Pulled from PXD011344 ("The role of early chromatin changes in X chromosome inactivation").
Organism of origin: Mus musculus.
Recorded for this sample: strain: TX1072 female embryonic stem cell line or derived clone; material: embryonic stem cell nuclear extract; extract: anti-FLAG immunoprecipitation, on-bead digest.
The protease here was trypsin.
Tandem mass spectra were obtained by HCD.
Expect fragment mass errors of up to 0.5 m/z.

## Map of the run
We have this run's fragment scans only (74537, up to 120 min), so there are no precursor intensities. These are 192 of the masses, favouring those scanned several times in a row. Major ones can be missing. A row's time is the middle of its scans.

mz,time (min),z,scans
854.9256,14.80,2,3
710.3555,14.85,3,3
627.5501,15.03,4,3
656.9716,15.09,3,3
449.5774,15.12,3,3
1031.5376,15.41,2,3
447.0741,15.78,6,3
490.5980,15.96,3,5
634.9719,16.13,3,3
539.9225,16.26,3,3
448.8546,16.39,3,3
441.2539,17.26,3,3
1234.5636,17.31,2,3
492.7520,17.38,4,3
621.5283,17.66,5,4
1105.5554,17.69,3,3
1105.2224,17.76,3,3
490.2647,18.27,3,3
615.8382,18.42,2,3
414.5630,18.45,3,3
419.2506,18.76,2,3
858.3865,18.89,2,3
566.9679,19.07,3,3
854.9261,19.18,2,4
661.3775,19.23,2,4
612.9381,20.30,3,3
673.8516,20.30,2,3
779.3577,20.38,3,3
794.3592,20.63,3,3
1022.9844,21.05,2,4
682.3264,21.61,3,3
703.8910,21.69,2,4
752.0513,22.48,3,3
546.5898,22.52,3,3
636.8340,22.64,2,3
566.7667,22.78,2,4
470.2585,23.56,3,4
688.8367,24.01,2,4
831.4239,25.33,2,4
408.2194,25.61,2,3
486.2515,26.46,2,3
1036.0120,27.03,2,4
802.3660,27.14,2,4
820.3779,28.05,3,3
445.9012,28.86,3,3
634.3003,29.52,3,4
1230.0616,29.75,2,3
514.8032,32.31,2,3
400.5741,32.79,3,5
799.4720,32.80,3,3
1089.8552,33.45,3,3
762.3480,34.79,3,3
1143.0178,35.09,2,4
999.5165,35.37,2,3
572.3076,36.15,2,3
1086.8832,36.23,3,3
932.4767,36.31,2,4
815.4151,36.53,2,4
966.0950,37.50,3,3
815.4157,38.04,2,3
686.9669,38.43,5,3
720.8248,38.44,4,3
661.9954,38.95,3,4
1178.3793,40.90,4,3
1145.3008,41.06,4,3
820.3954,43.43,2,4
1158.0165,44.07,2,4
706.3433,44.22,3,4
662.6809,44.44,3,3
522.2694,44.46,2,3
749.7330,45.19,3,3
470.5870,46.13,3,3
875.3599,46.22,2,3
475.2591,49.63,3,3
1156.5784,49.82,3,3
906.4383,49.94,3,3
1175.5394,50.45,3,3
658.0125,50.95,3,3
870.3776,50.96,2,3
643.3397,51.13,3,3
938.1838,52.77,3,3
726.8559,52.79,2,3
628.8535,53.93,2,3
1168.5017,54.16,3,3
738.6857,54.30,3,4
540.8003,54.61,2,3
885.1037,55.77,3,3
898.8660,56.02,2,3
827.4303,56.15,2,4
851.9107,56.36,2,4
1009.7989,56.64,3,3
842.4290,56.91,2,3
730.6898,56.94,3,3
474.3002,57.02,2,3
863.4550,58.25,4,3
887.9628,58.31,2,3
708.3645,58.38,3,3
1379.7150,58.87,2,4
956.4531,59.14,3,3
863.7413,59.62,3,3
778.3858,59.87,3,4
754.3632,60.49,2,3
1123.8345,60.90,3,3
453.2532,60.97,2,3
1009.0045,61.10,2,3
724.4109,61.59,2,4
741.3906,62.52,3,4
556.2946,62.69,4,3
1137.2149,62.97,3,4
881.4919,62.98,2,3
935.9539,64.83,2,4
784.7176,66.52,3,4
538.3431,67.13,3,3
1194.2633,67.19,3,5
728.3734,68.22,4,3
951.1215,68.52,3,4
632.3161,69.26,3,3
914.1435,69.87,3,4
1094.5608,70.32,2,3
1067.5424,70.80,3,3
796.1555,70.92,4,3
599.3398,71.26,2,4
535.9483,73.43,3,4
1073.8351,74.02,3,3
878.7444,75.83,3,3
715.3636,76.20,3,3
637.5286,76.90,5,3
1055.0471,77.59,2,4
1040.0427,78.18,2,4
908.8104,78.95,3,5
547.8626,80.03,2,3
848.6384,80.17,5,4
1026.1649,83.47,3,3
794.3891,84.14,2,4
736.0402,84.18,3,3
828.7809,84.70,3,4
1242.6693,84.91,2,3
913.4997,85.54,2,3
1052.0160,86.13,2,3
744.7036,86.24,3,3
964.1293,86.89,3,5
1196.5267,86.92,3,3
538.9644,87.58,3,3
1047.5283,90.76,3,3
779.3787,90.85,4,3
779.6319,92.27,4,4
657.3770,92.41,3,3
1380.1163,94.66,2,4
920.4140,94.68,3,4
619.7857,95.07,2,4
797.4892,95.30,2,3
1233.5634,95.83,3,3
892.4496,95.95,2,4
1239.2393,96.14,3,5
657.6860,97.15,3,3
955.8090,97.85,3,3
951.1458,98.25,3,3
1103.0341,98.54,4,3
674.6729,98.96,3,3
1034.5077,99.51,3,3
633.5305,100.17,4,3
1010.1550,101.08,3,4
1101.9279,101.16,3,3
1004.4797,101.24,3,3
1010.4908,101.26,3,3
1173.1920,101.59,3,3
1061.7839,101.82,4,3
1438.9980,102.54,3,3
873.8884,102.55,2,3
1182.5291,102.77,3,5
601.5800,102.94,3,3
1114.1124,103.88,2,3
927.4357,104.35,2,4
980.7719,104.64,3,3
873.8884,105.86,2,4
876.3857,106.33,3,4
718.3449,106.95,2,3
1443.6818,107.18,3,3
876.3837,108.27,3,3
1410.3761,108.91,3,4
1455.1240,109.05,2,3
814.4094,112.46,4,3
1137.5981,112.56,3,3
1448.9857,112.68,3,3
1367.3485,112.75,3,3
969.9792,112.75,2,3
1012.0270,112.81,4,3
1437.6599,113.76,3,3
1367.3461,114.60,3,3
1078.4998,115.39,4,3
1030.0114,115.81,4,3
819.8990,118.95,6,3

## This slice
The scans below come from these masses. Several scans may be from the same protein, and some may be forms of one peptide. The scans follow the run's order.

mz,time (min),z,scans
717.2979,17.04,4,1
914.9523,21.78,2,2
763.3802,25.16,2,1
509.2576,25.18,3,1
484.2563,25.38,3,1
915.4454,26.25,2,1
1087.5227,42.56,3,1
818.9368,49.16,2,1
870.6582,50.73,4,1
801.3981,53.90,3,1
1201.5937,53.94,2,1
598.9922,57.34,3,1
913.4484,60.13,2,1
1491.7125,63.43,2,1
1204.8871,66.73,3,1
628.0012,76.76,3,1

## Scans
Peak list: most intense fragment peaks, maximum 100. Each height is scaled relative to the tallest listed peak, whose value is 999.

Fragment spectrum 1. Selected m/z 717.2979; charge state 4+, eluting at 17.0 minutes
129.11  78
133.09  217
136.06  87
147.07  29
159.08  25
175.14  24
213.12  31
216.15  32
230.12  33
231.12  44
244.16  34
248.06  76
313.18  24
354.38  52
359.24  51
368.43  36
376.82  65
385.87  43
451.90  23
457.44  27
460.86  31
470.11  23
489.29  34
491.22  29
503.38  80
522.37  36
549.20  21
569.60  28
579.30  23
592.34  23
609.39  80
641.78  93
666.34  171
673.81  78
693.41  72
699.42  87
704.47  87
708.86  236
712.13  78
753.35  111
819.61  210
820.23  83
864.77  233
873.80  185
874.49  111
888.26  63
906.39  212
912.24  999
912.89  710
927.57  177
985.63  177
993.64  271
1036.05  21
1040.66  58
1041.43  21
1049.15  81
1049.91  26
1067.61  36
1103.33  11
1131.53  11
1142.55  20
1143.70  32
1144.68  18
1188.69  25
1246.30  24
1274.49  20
Peak assignments: no assignments
Possible sequences: unknown

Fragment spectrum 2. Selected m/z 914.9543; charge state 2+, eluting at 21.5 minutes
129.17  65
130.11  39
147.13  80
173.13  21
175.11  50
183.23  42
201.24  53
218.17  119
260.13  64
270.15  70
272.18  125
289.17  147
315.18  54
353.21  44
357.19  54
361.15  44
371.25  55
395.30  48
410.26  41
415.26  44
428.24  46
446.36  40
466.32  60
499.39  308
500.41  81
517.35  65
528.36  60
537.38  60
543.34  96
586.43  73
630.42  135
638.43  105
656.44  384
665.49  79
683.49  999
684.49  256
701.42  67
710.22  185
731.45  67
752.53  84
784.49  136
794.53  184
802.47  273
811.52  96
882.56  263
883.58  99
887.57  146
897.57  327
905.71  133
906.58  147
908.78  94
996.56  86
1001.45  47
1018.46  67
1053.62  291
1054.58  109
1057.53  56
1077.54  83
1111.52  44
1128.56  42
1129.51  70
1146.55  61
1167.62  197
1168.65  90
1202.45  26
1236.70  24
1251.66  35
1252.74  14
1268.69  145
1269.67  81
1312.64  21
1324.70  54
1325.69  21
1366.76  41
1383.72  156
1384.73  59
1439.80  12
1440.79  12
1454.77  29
Peak assignments: 147.13 is y1 +K | 218.17 is y2 +A | 289.17 is y3 +A | 499.39 is y5 +PL | 586.43 is y6 +S | 683.49 is y7 +P | 811.52 is y8 +Q | 882.56 is y9 +A | 996.56 is y10 +N | 1053.62 is y11 +G | 1167.62 is y12 +N | 1268.69 is y13 +T | 1383.72 is y14 +D | 1454.77 is y15 +A | 446.36 is b5 | 1018.46 is b11 | 1146.55 is b12 +Q | 129.17 is y1-H2O | 272.18 is y3-NH3 | 665.49 is y7-H2O | 794.53 is y8-NH3 | 1251.66 is y13-NH3 | 1366.76 is y14-NH3 | 183.23 is b2-H2O | 270.15 is b3-H2O | 357.19 is b4-H2O | 428.24 is b5-H2O | 543.34 is b6-H2O | 1001.45 is b11-NH3 | 1128.56 is b12-H2O | 1129.51 is b12-NH3 | 1312.64 is b14-H2O | 173.13 is a2 | 260.13 is a3 | 500.41 is y5 13C | 684.49 is y7 13C | 883.58 is y9 13C | 1054.58 is y11 13C | 1168.65 is y12 13C | 1252.74 is y13-NH3 13C | 1269.67 is y13 13C | 1384.73 is y14 13C
Possible sequences:
1. LSSSADTNGNAQPSPLAAK: firm, 99%

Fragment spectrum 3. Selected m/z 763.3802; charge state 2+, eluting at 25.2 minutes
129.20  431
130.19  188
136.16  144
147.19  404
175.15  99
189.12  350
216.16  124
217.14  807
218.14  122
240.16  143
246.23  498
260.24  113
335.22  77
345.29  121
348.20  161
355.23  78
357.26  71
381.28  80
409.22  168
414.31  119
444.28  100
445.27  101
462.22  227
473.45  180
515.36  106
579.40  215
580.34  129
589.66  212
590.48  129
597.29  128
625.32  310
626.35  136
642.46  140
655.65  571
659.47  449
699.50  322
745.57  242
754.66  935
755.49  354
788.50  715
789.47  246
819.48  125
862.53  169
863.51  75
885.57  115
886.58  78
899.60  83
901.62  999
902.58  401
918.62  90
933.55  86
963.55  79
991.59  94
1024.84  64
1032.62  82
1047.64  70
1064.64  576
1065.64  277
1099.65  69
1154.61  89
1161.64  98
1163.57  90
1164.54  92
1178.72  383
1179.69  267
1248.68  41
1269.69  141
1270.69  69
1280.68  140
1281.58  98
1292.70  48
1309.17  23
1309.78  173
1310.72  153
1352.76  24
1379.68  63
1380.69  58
Peak assignments: 147.19 is y1 +K | 246.23 is y2 +V | 345.29 is y3 +V | 473.45 is y4 +K | 659.47 is y6 +GE | 788.50 is y7 +E | 901.62 is y8 +I | 1064.64 is y9 +Y | 1178.72 is y10 +N | 1309.78 is y11 +M | 655.65 is y11++ | 217.14 is b2 +SE | 348.20 is b3 +M | 462.22 is b4 +N | 625.32 is b5 +Y | 1280.68 is b11 | 1379.68 is b12 +V | 129.20 is y1-H2O | 642.46 is y6-NH3 | 1047.64 is y9-NH3 | 1161.64 is y10-NH3 | 1292.70 is y11-NH3 | 444.28 is b4-H2O | 445.27 is b4-NH3 | 1163.57 is b10-H2O | 1164.54 is b10-NH3 | 189.12 is a2 | 597.29 is a5 | 754.66 is precursor-H2O++ | 136.16 is imm. Y | 626.35 is b5 13C | 789.47 is y7 13C | 902.58 is y8 13C | 1065.64 is y9 13C | 1179.69 is y10 13C | 1281.58 is b11 13C | 1310.72 is y11 13C | 1380.69 is b12 13C
Possible sequences:
1. SEMNYIEGEKVVK: firm, 99%

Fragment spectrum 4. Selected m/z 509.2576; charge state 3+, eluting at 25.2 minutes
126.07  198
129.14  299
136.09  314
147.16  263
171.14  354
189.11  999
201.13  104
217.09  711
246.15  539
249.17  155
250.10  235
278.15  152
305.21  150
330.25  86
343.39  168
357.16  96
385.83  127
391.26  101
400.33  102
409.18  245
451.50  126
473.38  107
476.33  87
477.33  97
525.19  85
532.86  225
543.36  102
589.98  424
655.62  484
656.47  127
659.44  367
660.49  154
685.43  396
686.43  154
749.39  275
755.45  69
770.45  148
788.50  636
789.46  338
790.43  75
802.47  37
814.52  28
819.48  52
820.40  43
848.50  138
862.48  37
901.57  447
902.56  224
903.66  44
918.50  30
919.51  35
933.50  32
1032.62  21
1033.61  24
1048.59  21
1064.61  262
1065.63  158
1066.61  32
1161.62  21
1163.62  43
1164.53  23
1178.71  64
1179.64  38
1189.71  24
Same neutral mass as scan 3, in a different charge state and at about the same time. The peaks in common include scan 3's y2, y4, y6, y7, y8, y9, y10 and y11++.
Peak assignments: 147.16 is y1 +K | 246.15 is y2 +V | 473.38 is y4 +KV | 659.44 is y6 +GE | 330.25 is y6++ | 788.50 is y7 +E | 901.57 is y8 +I | 451.50 is y8++ | 1064.61 is y9 +Y | 532.86 is y9++ | 1178.71 is y10 +N | 589.98 is y10++ | 655.62 is y11++ +M | 217.09 is b2 +SE | 129.14 is y1-H2O | 770.45 is y7-H2O | 385.83 is y7-H2O++ | 1161.62 is y10-NH3 | 1163.62 is b10-H2O | 189.11 is a2 | 136.09 is imm. Y | 660.49 is y6 13C | 789.46 is y7 13C | 902.56 is y8 13C | 1065.63 is y9 13C | 1179.64 is y10 13C
Possible sequences:
1. SEMNYIEGEKVVK: firm, 99%

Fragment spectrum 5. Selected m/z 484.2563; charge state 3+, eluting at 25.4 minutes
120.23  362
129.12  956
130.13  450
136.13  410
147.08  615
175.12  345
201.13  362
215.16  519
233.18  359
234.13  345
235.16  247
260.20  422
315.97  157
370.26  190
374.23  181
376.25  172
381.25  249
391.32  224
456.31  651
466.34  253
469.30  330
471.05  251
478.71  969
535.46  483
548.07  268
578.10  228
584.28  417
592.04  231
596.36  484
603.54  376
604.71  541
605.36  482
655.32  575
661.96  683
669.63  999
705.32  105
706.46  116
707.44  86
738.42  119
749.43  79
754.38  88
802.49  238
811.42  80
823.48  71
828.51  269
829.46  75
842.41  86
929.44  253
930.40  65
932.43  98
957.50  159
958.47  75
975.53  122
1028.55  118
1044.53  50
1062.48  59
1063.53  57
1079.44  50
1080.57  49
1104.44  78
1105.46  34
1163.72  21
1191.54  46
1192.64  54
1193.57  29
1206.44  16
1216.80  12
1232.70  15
Peak assignments: 147.08 is y1 +K | 260.20 is y2 +L | 1062.48 is y9 | 661.96 is y11++ +M(ox)I | 957.50 is b8 | 1104.44 is b9 +F | 1191.54 is b10 +S | 596.36 is b10++ | 129.12 is y1-H2O | 1044.53 is y9-H2O | 802.49 is b7-H2O | 120.23 is imm. F | 958.47 is b8 13C | 1105.46 is b9 13C
Possible sequences:
1. KM(ox)IGDKMHFSLK: fair, 65%
2. KMIGDKM(ox)HFSLK: speculative, 35%

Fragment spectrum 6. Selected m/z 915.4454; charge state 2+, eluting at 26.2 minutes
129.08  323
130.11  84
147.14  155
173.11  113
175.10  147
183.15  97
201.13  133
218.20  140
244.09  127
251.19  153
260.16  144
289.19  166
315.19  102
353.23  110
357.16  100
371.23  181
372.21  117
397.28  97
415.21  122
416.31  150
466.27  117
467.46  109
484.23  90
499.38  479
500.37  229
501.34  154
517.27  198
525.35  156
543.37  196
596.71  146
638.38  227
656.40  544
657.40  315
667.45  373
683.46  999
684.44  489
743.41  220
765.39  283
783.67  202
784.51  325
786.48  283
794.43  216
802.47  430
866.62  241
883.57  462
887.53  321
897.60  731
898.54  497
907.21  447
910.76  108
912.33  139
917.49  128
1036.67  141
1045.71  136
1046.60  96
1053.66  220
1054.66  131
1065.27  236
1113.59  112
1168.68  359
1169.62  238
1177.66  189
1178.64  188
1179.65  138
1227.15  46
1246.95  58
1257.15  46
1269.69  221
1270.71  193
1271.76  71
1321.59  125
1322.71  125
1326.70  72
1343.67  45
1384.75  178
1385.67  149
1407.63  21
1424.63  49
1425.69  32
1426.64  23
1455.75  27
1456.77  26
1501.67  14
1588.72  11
Peak assignments: 147.14 is y1 +K | 218.20 is y2 +A | 289.19 is y3 +A | 499.38 is y5 +PL | 683.46 is y7 +PS | 883.57 is y9 +AQ(deam) | 1168.68 is y12 +NGN | 1269.69 is y13 +T | 1384.75 is y14 +D | 1455.75 is y15 +A | 201.13 is b2 +LS | 129.08 is y1-H2O | 794.43 is y8-H2O | 183.15 is b2-H2O | 357.16 is b4-H2O | 543.37 is b6-H2O | 173.11 is a2 | 260.16 is a3 | 684.44 is y7 13C | 1169.62 is y12 13C | 1270.71 is y13 13C | 1385.67 is y14 13C | 1456.77 is y15 13C
Possible sequences:
1. LSSSADTNGNAQ(deam)PSPLAAK: tentative, 45%
2. LSSSADTN(deam)GNAQPSPLAAK: tentative, 40%
3. LSSSADTNGN(deam)AQPSPLAAK: speculative, 5%

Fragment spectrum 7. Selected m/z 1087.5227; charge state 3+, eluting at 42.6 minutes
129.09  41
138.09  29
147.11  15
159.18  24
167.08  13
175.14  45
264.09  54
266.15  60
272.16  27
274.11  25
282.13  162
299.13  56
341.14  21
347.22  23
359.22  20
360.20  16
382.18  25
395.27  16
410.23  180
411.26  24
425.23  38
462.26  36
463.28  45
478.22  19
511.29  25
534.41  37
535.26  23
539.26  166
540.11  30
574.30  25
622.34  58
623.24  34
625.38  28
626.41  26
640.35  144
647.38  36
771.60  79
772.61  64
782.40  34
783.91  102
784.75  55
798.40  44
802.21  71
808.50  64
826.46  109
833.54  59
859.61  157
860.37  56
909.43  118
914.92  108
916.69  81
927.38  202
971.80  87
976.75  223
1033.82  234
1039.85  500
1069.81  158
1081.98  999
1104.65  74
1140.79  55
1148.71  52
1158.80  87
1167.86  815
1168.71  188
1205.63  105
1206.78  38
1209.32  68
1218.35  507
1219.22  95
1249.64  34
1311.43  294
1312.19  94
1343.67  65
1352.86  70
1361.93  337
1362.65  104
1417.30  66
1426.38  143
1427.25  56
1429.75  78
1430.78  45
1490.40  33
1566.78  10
Peak assignments: 175.14 is y1 +R | 463.28 is y4 +SNS | 534.41 is y5 +A | 647.38 is y6 +L | 833.54 is y8 +SV | 1104.65 is y11 +ASL | 1205.63 is y12 +T | 1429.75 is y14 +SH | 1566.78 is y15 +H | 783.91 is y15++ | 976.75 is y18++ +FTH | 1069.81 is y20++ +AD | 1167.86 is y22++ +PV | 1218.35 is y23++ +T | 1311.43 is y24++ +W | 1361.93 is y25++ +T | 1426.38 is y26++ +E | 1490.40 is y27++ +Q | 1039.85 is y28+++ +H | 282.13 is b3 +SGH | 410.23 is b4 +Q | 539.26 is b5 +E | 640.35 is b6 +T | 826.46 is b7 +W | 927.38 is b8 +T | 916.69 is b16++ | 1417.30 is y26-H2O++ | 264.09 is b3-H2O | 622.34 is b6-H2O | 909.43 is b8-H2O | 382.18 is a4 | 511.29 is a5 | 798.40 is a7 | 1081.98 is precursor-H2O+++ | 159.18 is imm. W | 411.26 is b4 13C | 540.11 is b5 13C | 1206.78 is y12 13C | 1430.78 is y14 13C
Possible sequences:
1. SGHQETWTPVADFTHHSHTASLSVLASNSR: firm, 99%

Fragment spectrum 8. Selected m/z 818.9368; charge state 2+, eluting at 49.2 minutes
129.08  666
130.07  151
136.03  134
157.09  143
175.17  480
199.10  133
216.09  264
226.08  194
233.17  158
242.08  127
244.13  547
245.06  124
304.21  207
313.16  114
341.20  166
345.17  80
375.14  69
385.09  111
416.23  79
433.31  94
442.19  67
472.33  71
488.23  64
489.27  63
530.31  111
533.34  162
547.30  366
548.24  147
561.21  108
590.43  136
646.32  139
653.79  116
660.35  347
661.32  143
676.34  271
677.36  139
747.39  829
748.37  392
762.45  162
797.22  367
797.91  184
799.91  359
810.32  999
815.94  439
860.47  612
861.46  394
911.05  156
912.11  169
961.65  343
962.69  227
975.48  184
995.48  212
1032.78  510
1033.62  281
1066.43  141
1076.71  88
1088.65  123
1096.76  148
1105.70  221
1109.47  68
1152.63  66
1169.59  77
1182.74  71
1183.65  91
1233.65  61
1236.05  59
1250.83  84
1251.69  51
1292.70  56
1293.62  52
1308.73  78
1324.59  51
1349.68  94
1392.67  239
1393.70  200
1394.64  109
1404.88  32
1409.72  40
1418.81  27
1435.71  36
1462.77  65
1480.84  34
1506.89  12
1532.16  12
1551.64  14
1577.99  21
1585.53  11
Peak assignments: 175.17 is y1 +R | 961.65 is y8 | 1076.71 is y9 +D | 1292.70 is y11 +SE | 1480.84 is y13 +TS | 345.17 is b3 +RTS | 561.21 is b5 +SE | 676.34 is b6 +D | 1066.43 is b9 +NLY | 590.43 is b10++ +L | 1250.83 is b11 +A | 1349.68 is b12 +V | 157.09 is y1-H2O | 1233.65 is b11-NH3 | 129.08 is a1 | 533.34 is a5 | 810.32 is precursor-H2O++ | 136.03 is imm. Y | 677.36 is b6 13C | 962.69 is y8 13C | 1251.69 is b11 13C | 1293.62 is y11 13C
Possible sequences:
1. RTSSEDNLYLAVLR: firm, 98%

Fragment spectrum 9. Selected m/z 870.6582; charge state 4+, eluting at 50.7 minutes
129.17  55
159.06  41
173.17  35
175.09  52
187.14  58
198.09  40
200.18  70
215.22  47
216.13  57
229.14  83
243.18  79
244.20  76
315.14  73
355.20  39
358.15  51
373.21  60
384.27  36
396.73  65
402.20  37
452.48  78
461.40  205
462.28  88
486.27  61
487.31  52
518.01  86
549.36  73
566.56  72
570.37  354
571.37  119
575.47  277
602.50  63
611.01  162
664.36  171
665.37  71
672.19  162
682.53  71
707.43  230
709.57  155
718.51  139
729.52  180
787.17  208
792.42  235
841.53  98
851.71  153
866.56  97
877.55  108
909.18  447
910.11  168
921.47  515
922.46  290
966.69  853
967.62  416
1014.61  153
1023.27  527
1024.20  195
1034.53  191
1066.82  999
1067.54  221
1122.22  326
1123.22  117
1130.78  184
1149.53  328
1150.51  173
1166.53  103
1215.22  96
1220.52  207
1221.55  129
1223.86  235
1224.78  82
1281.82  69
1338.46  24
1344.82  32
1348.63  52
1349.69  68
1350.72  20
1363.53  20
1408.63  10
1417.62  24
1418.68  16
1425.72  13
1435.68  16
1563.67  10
Peak assignments: 175.09 is y1 +R | 402.20 is y3 +LN | 570.37 is y5 +PA | 707.43 is y6 +H | 877.55 is y8 +AV | 1014.61 is y9 +H | 672.19 is y12++ +SLQ | 729.52 is y13++ +D | 787.17 is y14++ +D | 851.71 is y15++ +E | 909.18 is y16++ +D | 966.69 is y17++ +D | 1023.27 is y18++ +L | 1066.82 is y19++ +S | 1130.78 is y20++ +Q | 1166.53 is y21++ +A | 1223.86 is y22++ +D | 1344.82 is y24++ +EL | 315.14 is b3 +RGT | 549.36 is b5 +FS | 664.36 is b6 +D | 792.42 is b7 +Q | 396.73 is b7++ | 921.47 is b8 +E | 461.40 is b8++ | 1034.53 is b9 +L | 518.01 is b9++ | 1149.53 is b10 +D | 575.47 is b10++ | 1220.52 is b11 +A | 611.01 is b11++ | 1348.63 is b12 +Q | 1435.68 is b13 +S | 718.51 is b13++ | 384.27 is y3-H2O | 1417.62 is b13-H2O | 129.17 is a1 | 866.56 is precursor-H2O++++ | 571.37 is y5 13C | 665.37 is b6 13C | 922.46 is b8 13C | 1150.51 is b10 13C | 1221.55 is b11 13C
Possible sequences:
1. RGTFSDQELDAQSLDDEDDSLQHAVHPALNR: firm, 99%

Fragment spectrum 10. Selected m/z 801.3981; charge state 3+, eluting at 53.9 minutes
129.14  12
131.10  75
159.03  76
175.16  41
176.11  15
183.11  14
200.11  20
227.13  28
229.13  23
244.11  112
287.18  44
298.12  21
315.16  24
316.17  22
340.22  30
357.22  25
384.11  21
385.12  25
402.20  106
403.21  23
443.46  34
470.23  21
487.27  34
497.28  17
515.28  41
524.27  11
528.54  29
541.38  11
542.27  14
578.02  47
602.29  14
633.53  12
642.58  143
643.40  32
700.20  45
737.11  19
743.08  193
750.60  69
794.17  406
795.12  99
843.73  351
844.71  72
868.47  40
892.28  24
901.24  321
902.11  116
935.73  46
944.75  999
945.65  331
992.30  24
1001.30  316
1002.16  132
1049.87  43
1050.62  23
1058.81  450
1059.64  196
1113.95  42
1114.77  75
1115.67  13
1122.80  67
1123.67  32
Peak assignments: 175.16 is y1 +R | 528.54 is y9++ | 578.02 is y10++ +V | 642.58 is y11++ +E | 794.17 is y14++ +STD | 843.73 is y15++ +V | 901.24 is y16++ +D | 944.75 is y17++ +S | 1001.30 is y18++ +L | 1058.81 is y19++ +D | 1122.80 is y20++ +Q | 159.03 is b2 +SA | 402.20 is b4 +QD | 515.28 is b5 +L | 602.29 is b6 +S | 1114.77 is b21++ | 868.47 is y7-NH3 | 384.11 is b4-H2O | 385.12 is b4-NH3 | 131.10 is a2 | 743.08 is y20-H2O+++ or y20-NH3+++ | 403.21 is b4 13C
Possible sequences:
1. SAQDLSDVSTDEVGIPLRNTER: firm, 99%

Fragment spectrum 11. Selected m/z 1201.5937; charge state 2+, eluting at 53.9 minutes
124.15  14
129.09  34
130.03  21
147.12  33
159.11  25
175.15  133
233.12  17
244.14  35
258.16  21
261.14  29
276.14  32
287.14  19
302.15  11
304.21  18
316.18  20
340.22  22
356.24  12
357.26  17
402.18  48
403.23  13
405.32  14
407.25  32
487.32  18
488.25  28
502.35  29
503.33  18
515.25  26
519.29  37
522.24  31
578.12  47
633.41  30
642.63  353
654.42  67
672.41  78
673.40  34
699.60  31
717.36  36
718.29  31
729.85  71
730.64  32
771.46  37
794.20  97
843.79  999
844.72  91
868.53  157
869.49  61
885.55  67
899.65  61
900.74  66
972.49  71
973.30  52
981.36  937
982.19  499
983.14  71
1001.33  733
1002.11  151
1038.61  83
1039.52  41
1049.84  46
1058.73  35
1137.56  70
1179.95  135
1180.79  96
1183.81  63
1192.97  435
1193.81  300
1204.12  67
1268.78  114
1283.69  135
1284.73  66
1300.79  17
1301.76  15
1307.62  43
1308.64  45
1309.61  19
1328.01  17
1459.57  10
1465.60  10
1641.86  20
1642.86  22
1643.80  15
Same neutral mass as scan 10, in a different charge state and at about the same time. Recurring here: that scan's b4, b5, y1, y11++, y14++, y15++, y18++ and y19++.
Peak assignments: 175.15 is y1 +R | 304.21 is y2 +E | 405.32 is y3 +T | 519.29 is y4 +N | 1283.69 is y11 | 642.63 is y11++ | 794.20 is y14++ +STD | 843.79 is y15++ +V | 1001.33 is y18++ +LSD | 1058.73 is y19++ +D | 159.11 is b2 +SA | 402.18 is b4 +QD | 515.25 is b5 +L | 717.36 is b7 +SD | 502.35 is y4-NH3 | 771.46 is y6-NH3 | 868.53 is y7-NH3 | 1038.61 is y9-NH3 | 1137.56 is y10-NH3 | 1192.97 is precursor-H2O++ | 403.23 is b4 13C | 869.49 is y7-NH3 13C | 1039.52 is y9-NH3 13C | 1284.73 is y11 13C
Possible sequences:
1. SAQDLSDVSTDEVGIPLRNTER: firm, 99%

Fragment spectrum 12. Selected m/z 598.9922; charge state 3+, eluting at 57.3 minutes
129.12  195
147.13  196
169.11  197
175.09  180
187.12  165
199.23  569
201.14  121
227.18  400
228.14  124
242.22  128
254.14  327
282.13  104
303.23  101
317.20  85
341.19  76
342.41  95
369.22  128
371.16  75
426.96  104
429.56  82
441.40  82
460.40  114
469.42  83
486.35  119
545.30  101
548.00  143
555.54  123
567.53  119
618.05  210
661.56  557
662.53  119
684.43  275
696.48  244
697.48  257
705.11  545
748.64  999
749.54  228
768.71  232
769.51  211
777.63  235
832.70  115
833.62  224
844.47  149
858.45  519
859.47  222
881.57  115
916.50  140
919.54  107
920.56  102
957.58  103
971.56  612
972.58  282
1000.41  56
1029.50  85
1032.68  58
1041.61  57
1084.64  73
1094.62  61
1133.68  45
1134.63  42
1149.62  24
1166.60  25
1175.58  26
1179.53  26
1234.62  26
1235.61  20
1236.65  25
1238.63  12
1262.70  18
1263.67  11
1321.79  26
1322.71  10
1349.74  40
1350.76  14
Peak assignments: 147.13 is y1 +K | 317.20 is y3 +GI | 919.54 is y8 | 460.40 is y8++ | 1032.68 is y9 +L | 1133.68 is y10 +T | 567.53 is y10++ | 1234.62 is y11 +T | 618.05 is y11++ | 1321.79 is y12 +S | 661.56 is y12++ | 441.40 is y12+++ | 705.11 is y13++ +S | 748.64 is y14++ +S | 833.62 is y16++ +GI | 187.12 is b2 +EG | 1236.65 is b12 | 1349.74 is b13 +I | 768.71 is b15++ +EG | 129.12 is y1-H2O | 242.22 is y2-H2O | 697.48 is y6-H2O | 844.47 is y7-H2O | 169.11 is b2-H2O | 282.13 is b3-H2O | 369.22 is b4-H2O | 858.45 is b9-H2O | 859.47 is b9-H2O 13C | 1235.61 is y11 13C | 1322.71 is y12 13C | 1350.76 is b13 13C
Possible sequences:
1. EGISSSTTLGFRIEGIK: firm, 99%

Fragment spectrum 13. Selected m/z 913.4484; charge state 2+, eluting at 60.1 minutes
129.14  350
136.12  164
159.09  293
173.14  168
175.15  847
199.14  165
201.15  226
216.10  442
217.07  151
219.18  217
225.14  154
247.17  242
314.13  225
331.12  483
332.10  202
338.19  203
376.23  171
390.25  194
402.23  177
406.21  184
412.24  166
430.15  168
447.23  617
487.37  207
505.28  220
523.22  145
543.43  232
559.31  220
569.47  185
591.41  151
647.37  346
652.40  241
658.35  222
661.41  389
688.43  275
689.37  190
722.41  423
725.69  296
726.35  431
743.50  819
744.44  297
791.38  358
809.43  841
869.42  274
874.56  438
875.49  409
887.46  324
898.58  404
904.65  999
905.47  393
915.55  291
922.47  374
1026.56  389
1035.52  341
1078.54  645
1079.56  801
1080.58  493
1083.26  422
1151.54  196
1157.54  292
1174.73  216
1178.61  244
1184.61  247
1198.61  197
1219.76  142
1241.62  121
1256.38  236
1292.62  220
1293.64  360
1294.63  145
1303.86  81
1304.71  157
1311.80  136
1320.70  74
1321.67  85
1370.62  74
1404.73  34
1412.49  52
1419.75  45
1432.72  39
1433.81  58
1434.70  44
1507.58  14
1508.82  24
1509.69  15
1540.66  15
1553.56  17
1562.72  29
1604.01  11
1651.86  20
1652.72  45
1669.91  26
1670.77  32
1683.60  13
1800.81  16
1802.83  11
Peak assignments: 175.15 is y1 +R | 331.12 is y2 +R | 543.43 is y4 +VL | 743.50 is y6 +AE | 915.55 is y8 +GD | 1174.73 is y10 +MQ | 1321.67 is y11 +F | 661.41 is y11++ | 247.17 is b2 +VF | 376.23 is b3 +E | 505.28 is b4 +E | 652.40 is b5 +F | 1083.26 is b9 | 1651.86 is b14 | 314.13 is y2-NH3 | 1157.54 is y10-NH3 | 1432.72 is y12-H2O | 1433.81 is y12-NH3 | 1562.72 is y13-NH3 | 487.37 is b4-H2O | 219.18 is a2 | 726.35 is y12++ or y6-NH3 | 904.65 is precursor-H2O++ | 744.44 is y6 13C | 1434.70 is y12-NH3 13C
Possible sequences:
1. VFEEFMQGDAEVLRR: firm, 99%

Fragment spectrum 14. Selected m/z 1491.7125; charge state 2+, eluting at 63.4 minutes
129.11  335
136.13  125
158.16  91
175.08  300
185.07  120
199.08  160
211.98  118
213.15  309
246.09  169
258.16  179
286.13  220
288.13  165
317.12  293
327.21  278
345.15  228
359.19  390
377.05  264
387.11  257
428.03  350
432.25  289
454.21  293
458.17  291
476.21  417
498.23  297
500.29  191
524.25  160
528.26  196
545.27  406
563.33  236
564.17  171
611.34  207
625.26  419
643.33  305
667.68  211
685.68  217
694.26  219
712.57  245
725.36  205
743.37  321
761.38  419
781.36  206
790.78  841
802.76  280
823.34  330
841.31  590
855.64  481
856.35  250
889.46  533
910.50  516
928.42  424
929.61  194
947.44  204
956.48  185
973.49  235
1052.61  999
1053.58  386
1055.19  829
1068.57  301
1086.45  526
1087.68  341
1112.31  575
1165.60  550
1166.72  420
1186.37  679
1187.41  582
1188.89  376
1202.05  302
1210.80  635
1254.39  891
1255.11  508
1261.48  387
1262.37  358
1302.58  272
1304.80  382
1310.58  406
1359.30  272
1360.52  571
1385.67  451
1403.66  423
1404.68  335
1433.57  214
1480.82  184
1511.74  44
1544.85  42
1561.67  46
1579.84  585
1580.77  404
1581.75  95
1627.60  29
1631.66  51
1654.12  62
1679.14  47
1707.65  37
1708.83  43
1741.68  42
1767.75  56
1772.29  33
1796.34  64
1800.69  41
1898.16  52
Peak assignments: 246.09 is y2 +VK | 317.12 is y3 +A | 454.21 is y4 +H | 889.46 is y8 | 1052.61 is y9 +Y | 1165.60 is y10 +I | 1385.67 is y12 +GY | 1579.84 is y14 +PP | 1708.83 is y15 +E | 1210.80 is y22++ | 1254.39 is y23++ +S | 377.05 is b4 | 476.21 is b5 +V | 563.33 is b6 +S | 761.38 is b8 +PT | 973.49 is b10 +PD | 1086.45 is b11 +I | 1403.66 is b14 +TSE | 129.11 is y1-H2O | 1561.67 is y14-H2O | 781.36 is y14-H2O++ | 288.13 is b3-H2O | 359.19 is b4-H2O | 458.17 is b5-H2O | 545.27 is b6-H2O | 743.37 is b8-H2O | 1068.57 is b11-H2O | 136.13 is imm. Y | 1053.58 is y9 13C | 1166.72 is y10 13C | 1404.68 is b14 13C | 1580.77 is y14 13C
Possible sequences:
1. MSSAVSPTPDITSEPPGYIYSSNFHAVK: firm, 99%

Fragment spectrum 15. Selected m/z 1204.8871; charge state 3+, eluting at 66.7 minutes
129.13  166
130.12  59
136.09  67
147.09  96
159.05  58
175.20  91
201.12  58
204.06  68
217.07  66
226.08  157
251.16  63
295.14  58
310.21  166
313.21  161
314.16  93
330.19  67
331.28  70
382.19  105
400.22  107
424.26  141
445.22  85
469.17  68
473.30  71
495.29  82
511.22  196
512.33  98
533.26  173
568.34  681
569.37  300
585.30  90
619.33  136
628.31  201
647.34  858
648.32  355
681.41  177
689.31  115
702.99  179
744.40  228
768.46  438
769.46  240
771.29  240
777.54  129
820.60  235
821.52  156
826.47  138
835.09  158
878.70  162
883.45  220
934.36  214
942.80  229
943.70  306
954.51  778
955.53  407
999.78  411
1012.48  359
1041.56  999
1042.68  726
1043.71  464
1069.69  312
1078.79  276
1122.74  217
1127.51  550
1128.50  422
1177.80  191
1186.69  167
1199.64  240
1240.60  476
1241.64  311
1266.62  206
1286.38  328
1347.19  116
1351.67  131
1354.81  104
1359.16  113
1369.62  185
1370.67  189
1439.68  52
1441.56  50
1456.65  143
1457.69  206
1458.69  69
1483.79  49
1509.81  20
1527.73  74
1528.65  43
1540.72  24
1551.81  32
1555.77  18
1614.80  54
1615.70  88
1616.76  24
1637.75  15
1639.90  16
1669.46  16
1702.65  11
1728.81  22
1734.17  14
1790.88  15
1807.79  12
Peak assignments: 310.21 is y2 +YK | 424.26 is y3 +N | 511.22 is y4 +S | 568.34 is y5 +G | 681.41 is y6 +I | 768.46 is y7 +S | 883.45 is y8 +D | 1012.48 is y9 +E | 1127.51 is y10 +D | 1240.60 is y11 +L | 1369.62 is y12 +E | 1456.65 is y13 +S | 1527.73 is y14 +A | 1614.80 is y15 +S | 1286.38 is y24++ | 175.20 is b2 +SS | 533.26 is b5 +SDR | 647.34 is b6 +N | 744.40 is b7 +P | 954.51 is b9 +PL | 1041.56 is b10 +S | 1266.62 is b12 +PQ | 777.54 is b15++ +SSI | 835.09 is b16++ +D | 878.70 is b17++ +S | 942.80 is b18++ +E | 999.78 is b19++ +L | 1078.79 is b21++ +SA | 1186.69 is b23++ +SE | 129.13 is y1-H2O | 1351.67 is y12-H2O | 1439.68 is y13-NH3 | 1509.81 is y14-H2O | 1069.69 is b21-H2O++ | 1177.80 is b23-H2O++ | 619.33 is a6 | 147.09 is y1 or a2 | 136.09 is imm. Y | 569.37 is y5 13C | 648.32 is b6 13C | 769.46 is y7 13C | 955.53 is b9 13C | 1042.68 is b10 13C | 1128.50 is y10 13C | 1241.64 is y11 13C | 1370.67 is y12 13C | 1528.65 is y14 13C
Possible sequences:
1. SSSDRNPPLSPQSSIDSELSASELDEDSIGSNYK with an M+1 precursor: fair, 80%
2. SSSDRNPPLSPQ(deam)SSIDSELSASELDEDSIGSNYK: speculative, 5%

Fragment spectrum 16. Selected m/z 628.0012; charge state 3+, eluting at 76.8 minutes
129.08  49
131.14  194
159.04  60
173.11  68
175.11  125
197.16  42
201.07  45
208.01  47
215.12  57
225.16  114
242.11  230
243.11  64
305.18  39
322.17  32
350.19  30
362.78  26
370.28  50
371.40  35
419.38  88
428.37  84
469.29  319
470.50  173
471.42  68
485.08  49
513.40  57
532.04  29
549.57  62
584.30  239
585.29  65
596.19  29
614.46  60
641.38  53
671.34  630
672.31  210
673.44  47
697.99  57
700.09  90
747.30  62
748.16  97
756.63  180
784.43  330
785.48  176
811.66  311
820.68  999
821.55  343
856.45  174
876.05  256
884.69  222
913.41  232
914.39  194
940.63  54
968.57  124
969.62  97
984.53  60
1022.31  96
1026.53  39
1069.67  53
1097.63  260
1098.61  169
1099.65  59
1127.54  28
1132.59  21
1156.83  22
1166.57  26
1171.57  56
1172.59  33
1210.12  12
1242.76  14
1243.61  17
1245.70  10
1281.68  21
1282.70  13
Peak assignments: 175.11 is y1 +R | 322.17 is y2 +F | 469.29 is y3 +F | 584.30 is y4 +D | 671.34 is y5 +S | 784.43 is y6 +I | 913.41 is y7 +E | 1026.53 is y8 +L | 1127.54 is y9 +T | 1242.76 is y10 +D | 700.09 is y11++ +R | 756.63 is y12++ +I | 820.68 is y13++ +Q | 884.69 is y14++ +Q | 242.11 is b2 +LQ | 370.28 is b3 +Q | 428.37 is b7++ | 968.57 is b8 +L | 1097.63 is b9 +E | 305.18 is y2-NH3 | 811.66 is y13-H2O++ | 225.16 is b2-NH3 | 419.38 is b7-H2O++ | 697.99 is b12-H2O++ | 585.29 is y4 13C | 672.31 is y5 13C | 785.48 is y6 13C | 969.62 is b8 13C | 1098.61 is b9 13C
Possible sequences:
1. LQQIRDTLEISDFFR with an M+1 precursor: firm, 99%

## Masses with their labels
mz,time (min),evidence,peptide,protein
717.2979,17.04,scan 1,unknown,-
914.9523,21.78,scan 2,LSSSADTNGNAQPSPLAAK,Sorbs1
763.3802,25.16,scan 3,SEMNYIEGEKVVK,Sorbs1
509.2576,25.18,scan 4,SEMNYIEGEKVVK,Sorbs1
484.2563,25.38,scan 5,KM(ox)IGDKMHFSLK (site uncertain),Gtf2f1
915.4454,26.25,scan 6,LSSSADTNGNAQ(deam)PSPLAAK (site uncertain),Sorbs1
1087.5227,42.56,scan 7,SGHQETWTPVADFTHHSHTASLSVLASNSR,Pak1ip1
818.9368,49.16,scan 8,RTSSEDNLYLAVLR,Plec
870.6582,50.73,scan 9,RGTFSDQELDAQSLDDEDDSLQHAVHPALNR,Slain2
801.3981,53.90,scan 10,SAQDLSDVSTDEVGIPLRNTER,Sorbs1
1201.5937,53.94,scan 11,SAQDLSDVSTDEVGIPLRNTER,Sorbs1
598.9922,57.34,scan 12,EGISSSTTLGFRIEGIK,Itpka
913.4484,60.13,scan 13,VFEEFMQGDAEVLRR,Itpka
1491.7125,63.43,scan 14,MSSAVSPTPDITSEPPGYIYSSNFHAVK,a variant or close relative of Sorbs1
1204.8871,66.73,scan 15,SSSDRNPPLSPQSSIDSELSASELDEDSIGSNYK with an M+1 precursor (uncertain),Slain2
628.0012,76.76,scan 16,LQQIRDTLEISDFFR with an M+1 precursor,Itpka

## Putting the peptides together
- Scans 2, 3, 4, 6, 10, 11 and 14: 4 peptides of Sorbin and SH3 domain-containing protein 1 (Sorbs1, Q62417) or of its close relatives.
- Scans 9 and 15: 2 peptides of SLAIN motif-containing protein 2 (Slain2, Q8CI08). These scans cover residues 239-272 and 312-342 of its 581 residues.
- Scans 12, 13 and 16: 3 peptides of Inositol-trisphosphate 3-kinase A (Itpka, Q8R071). These scans cover residues 318-334, 356-370 and 375-389 of its 459 residues.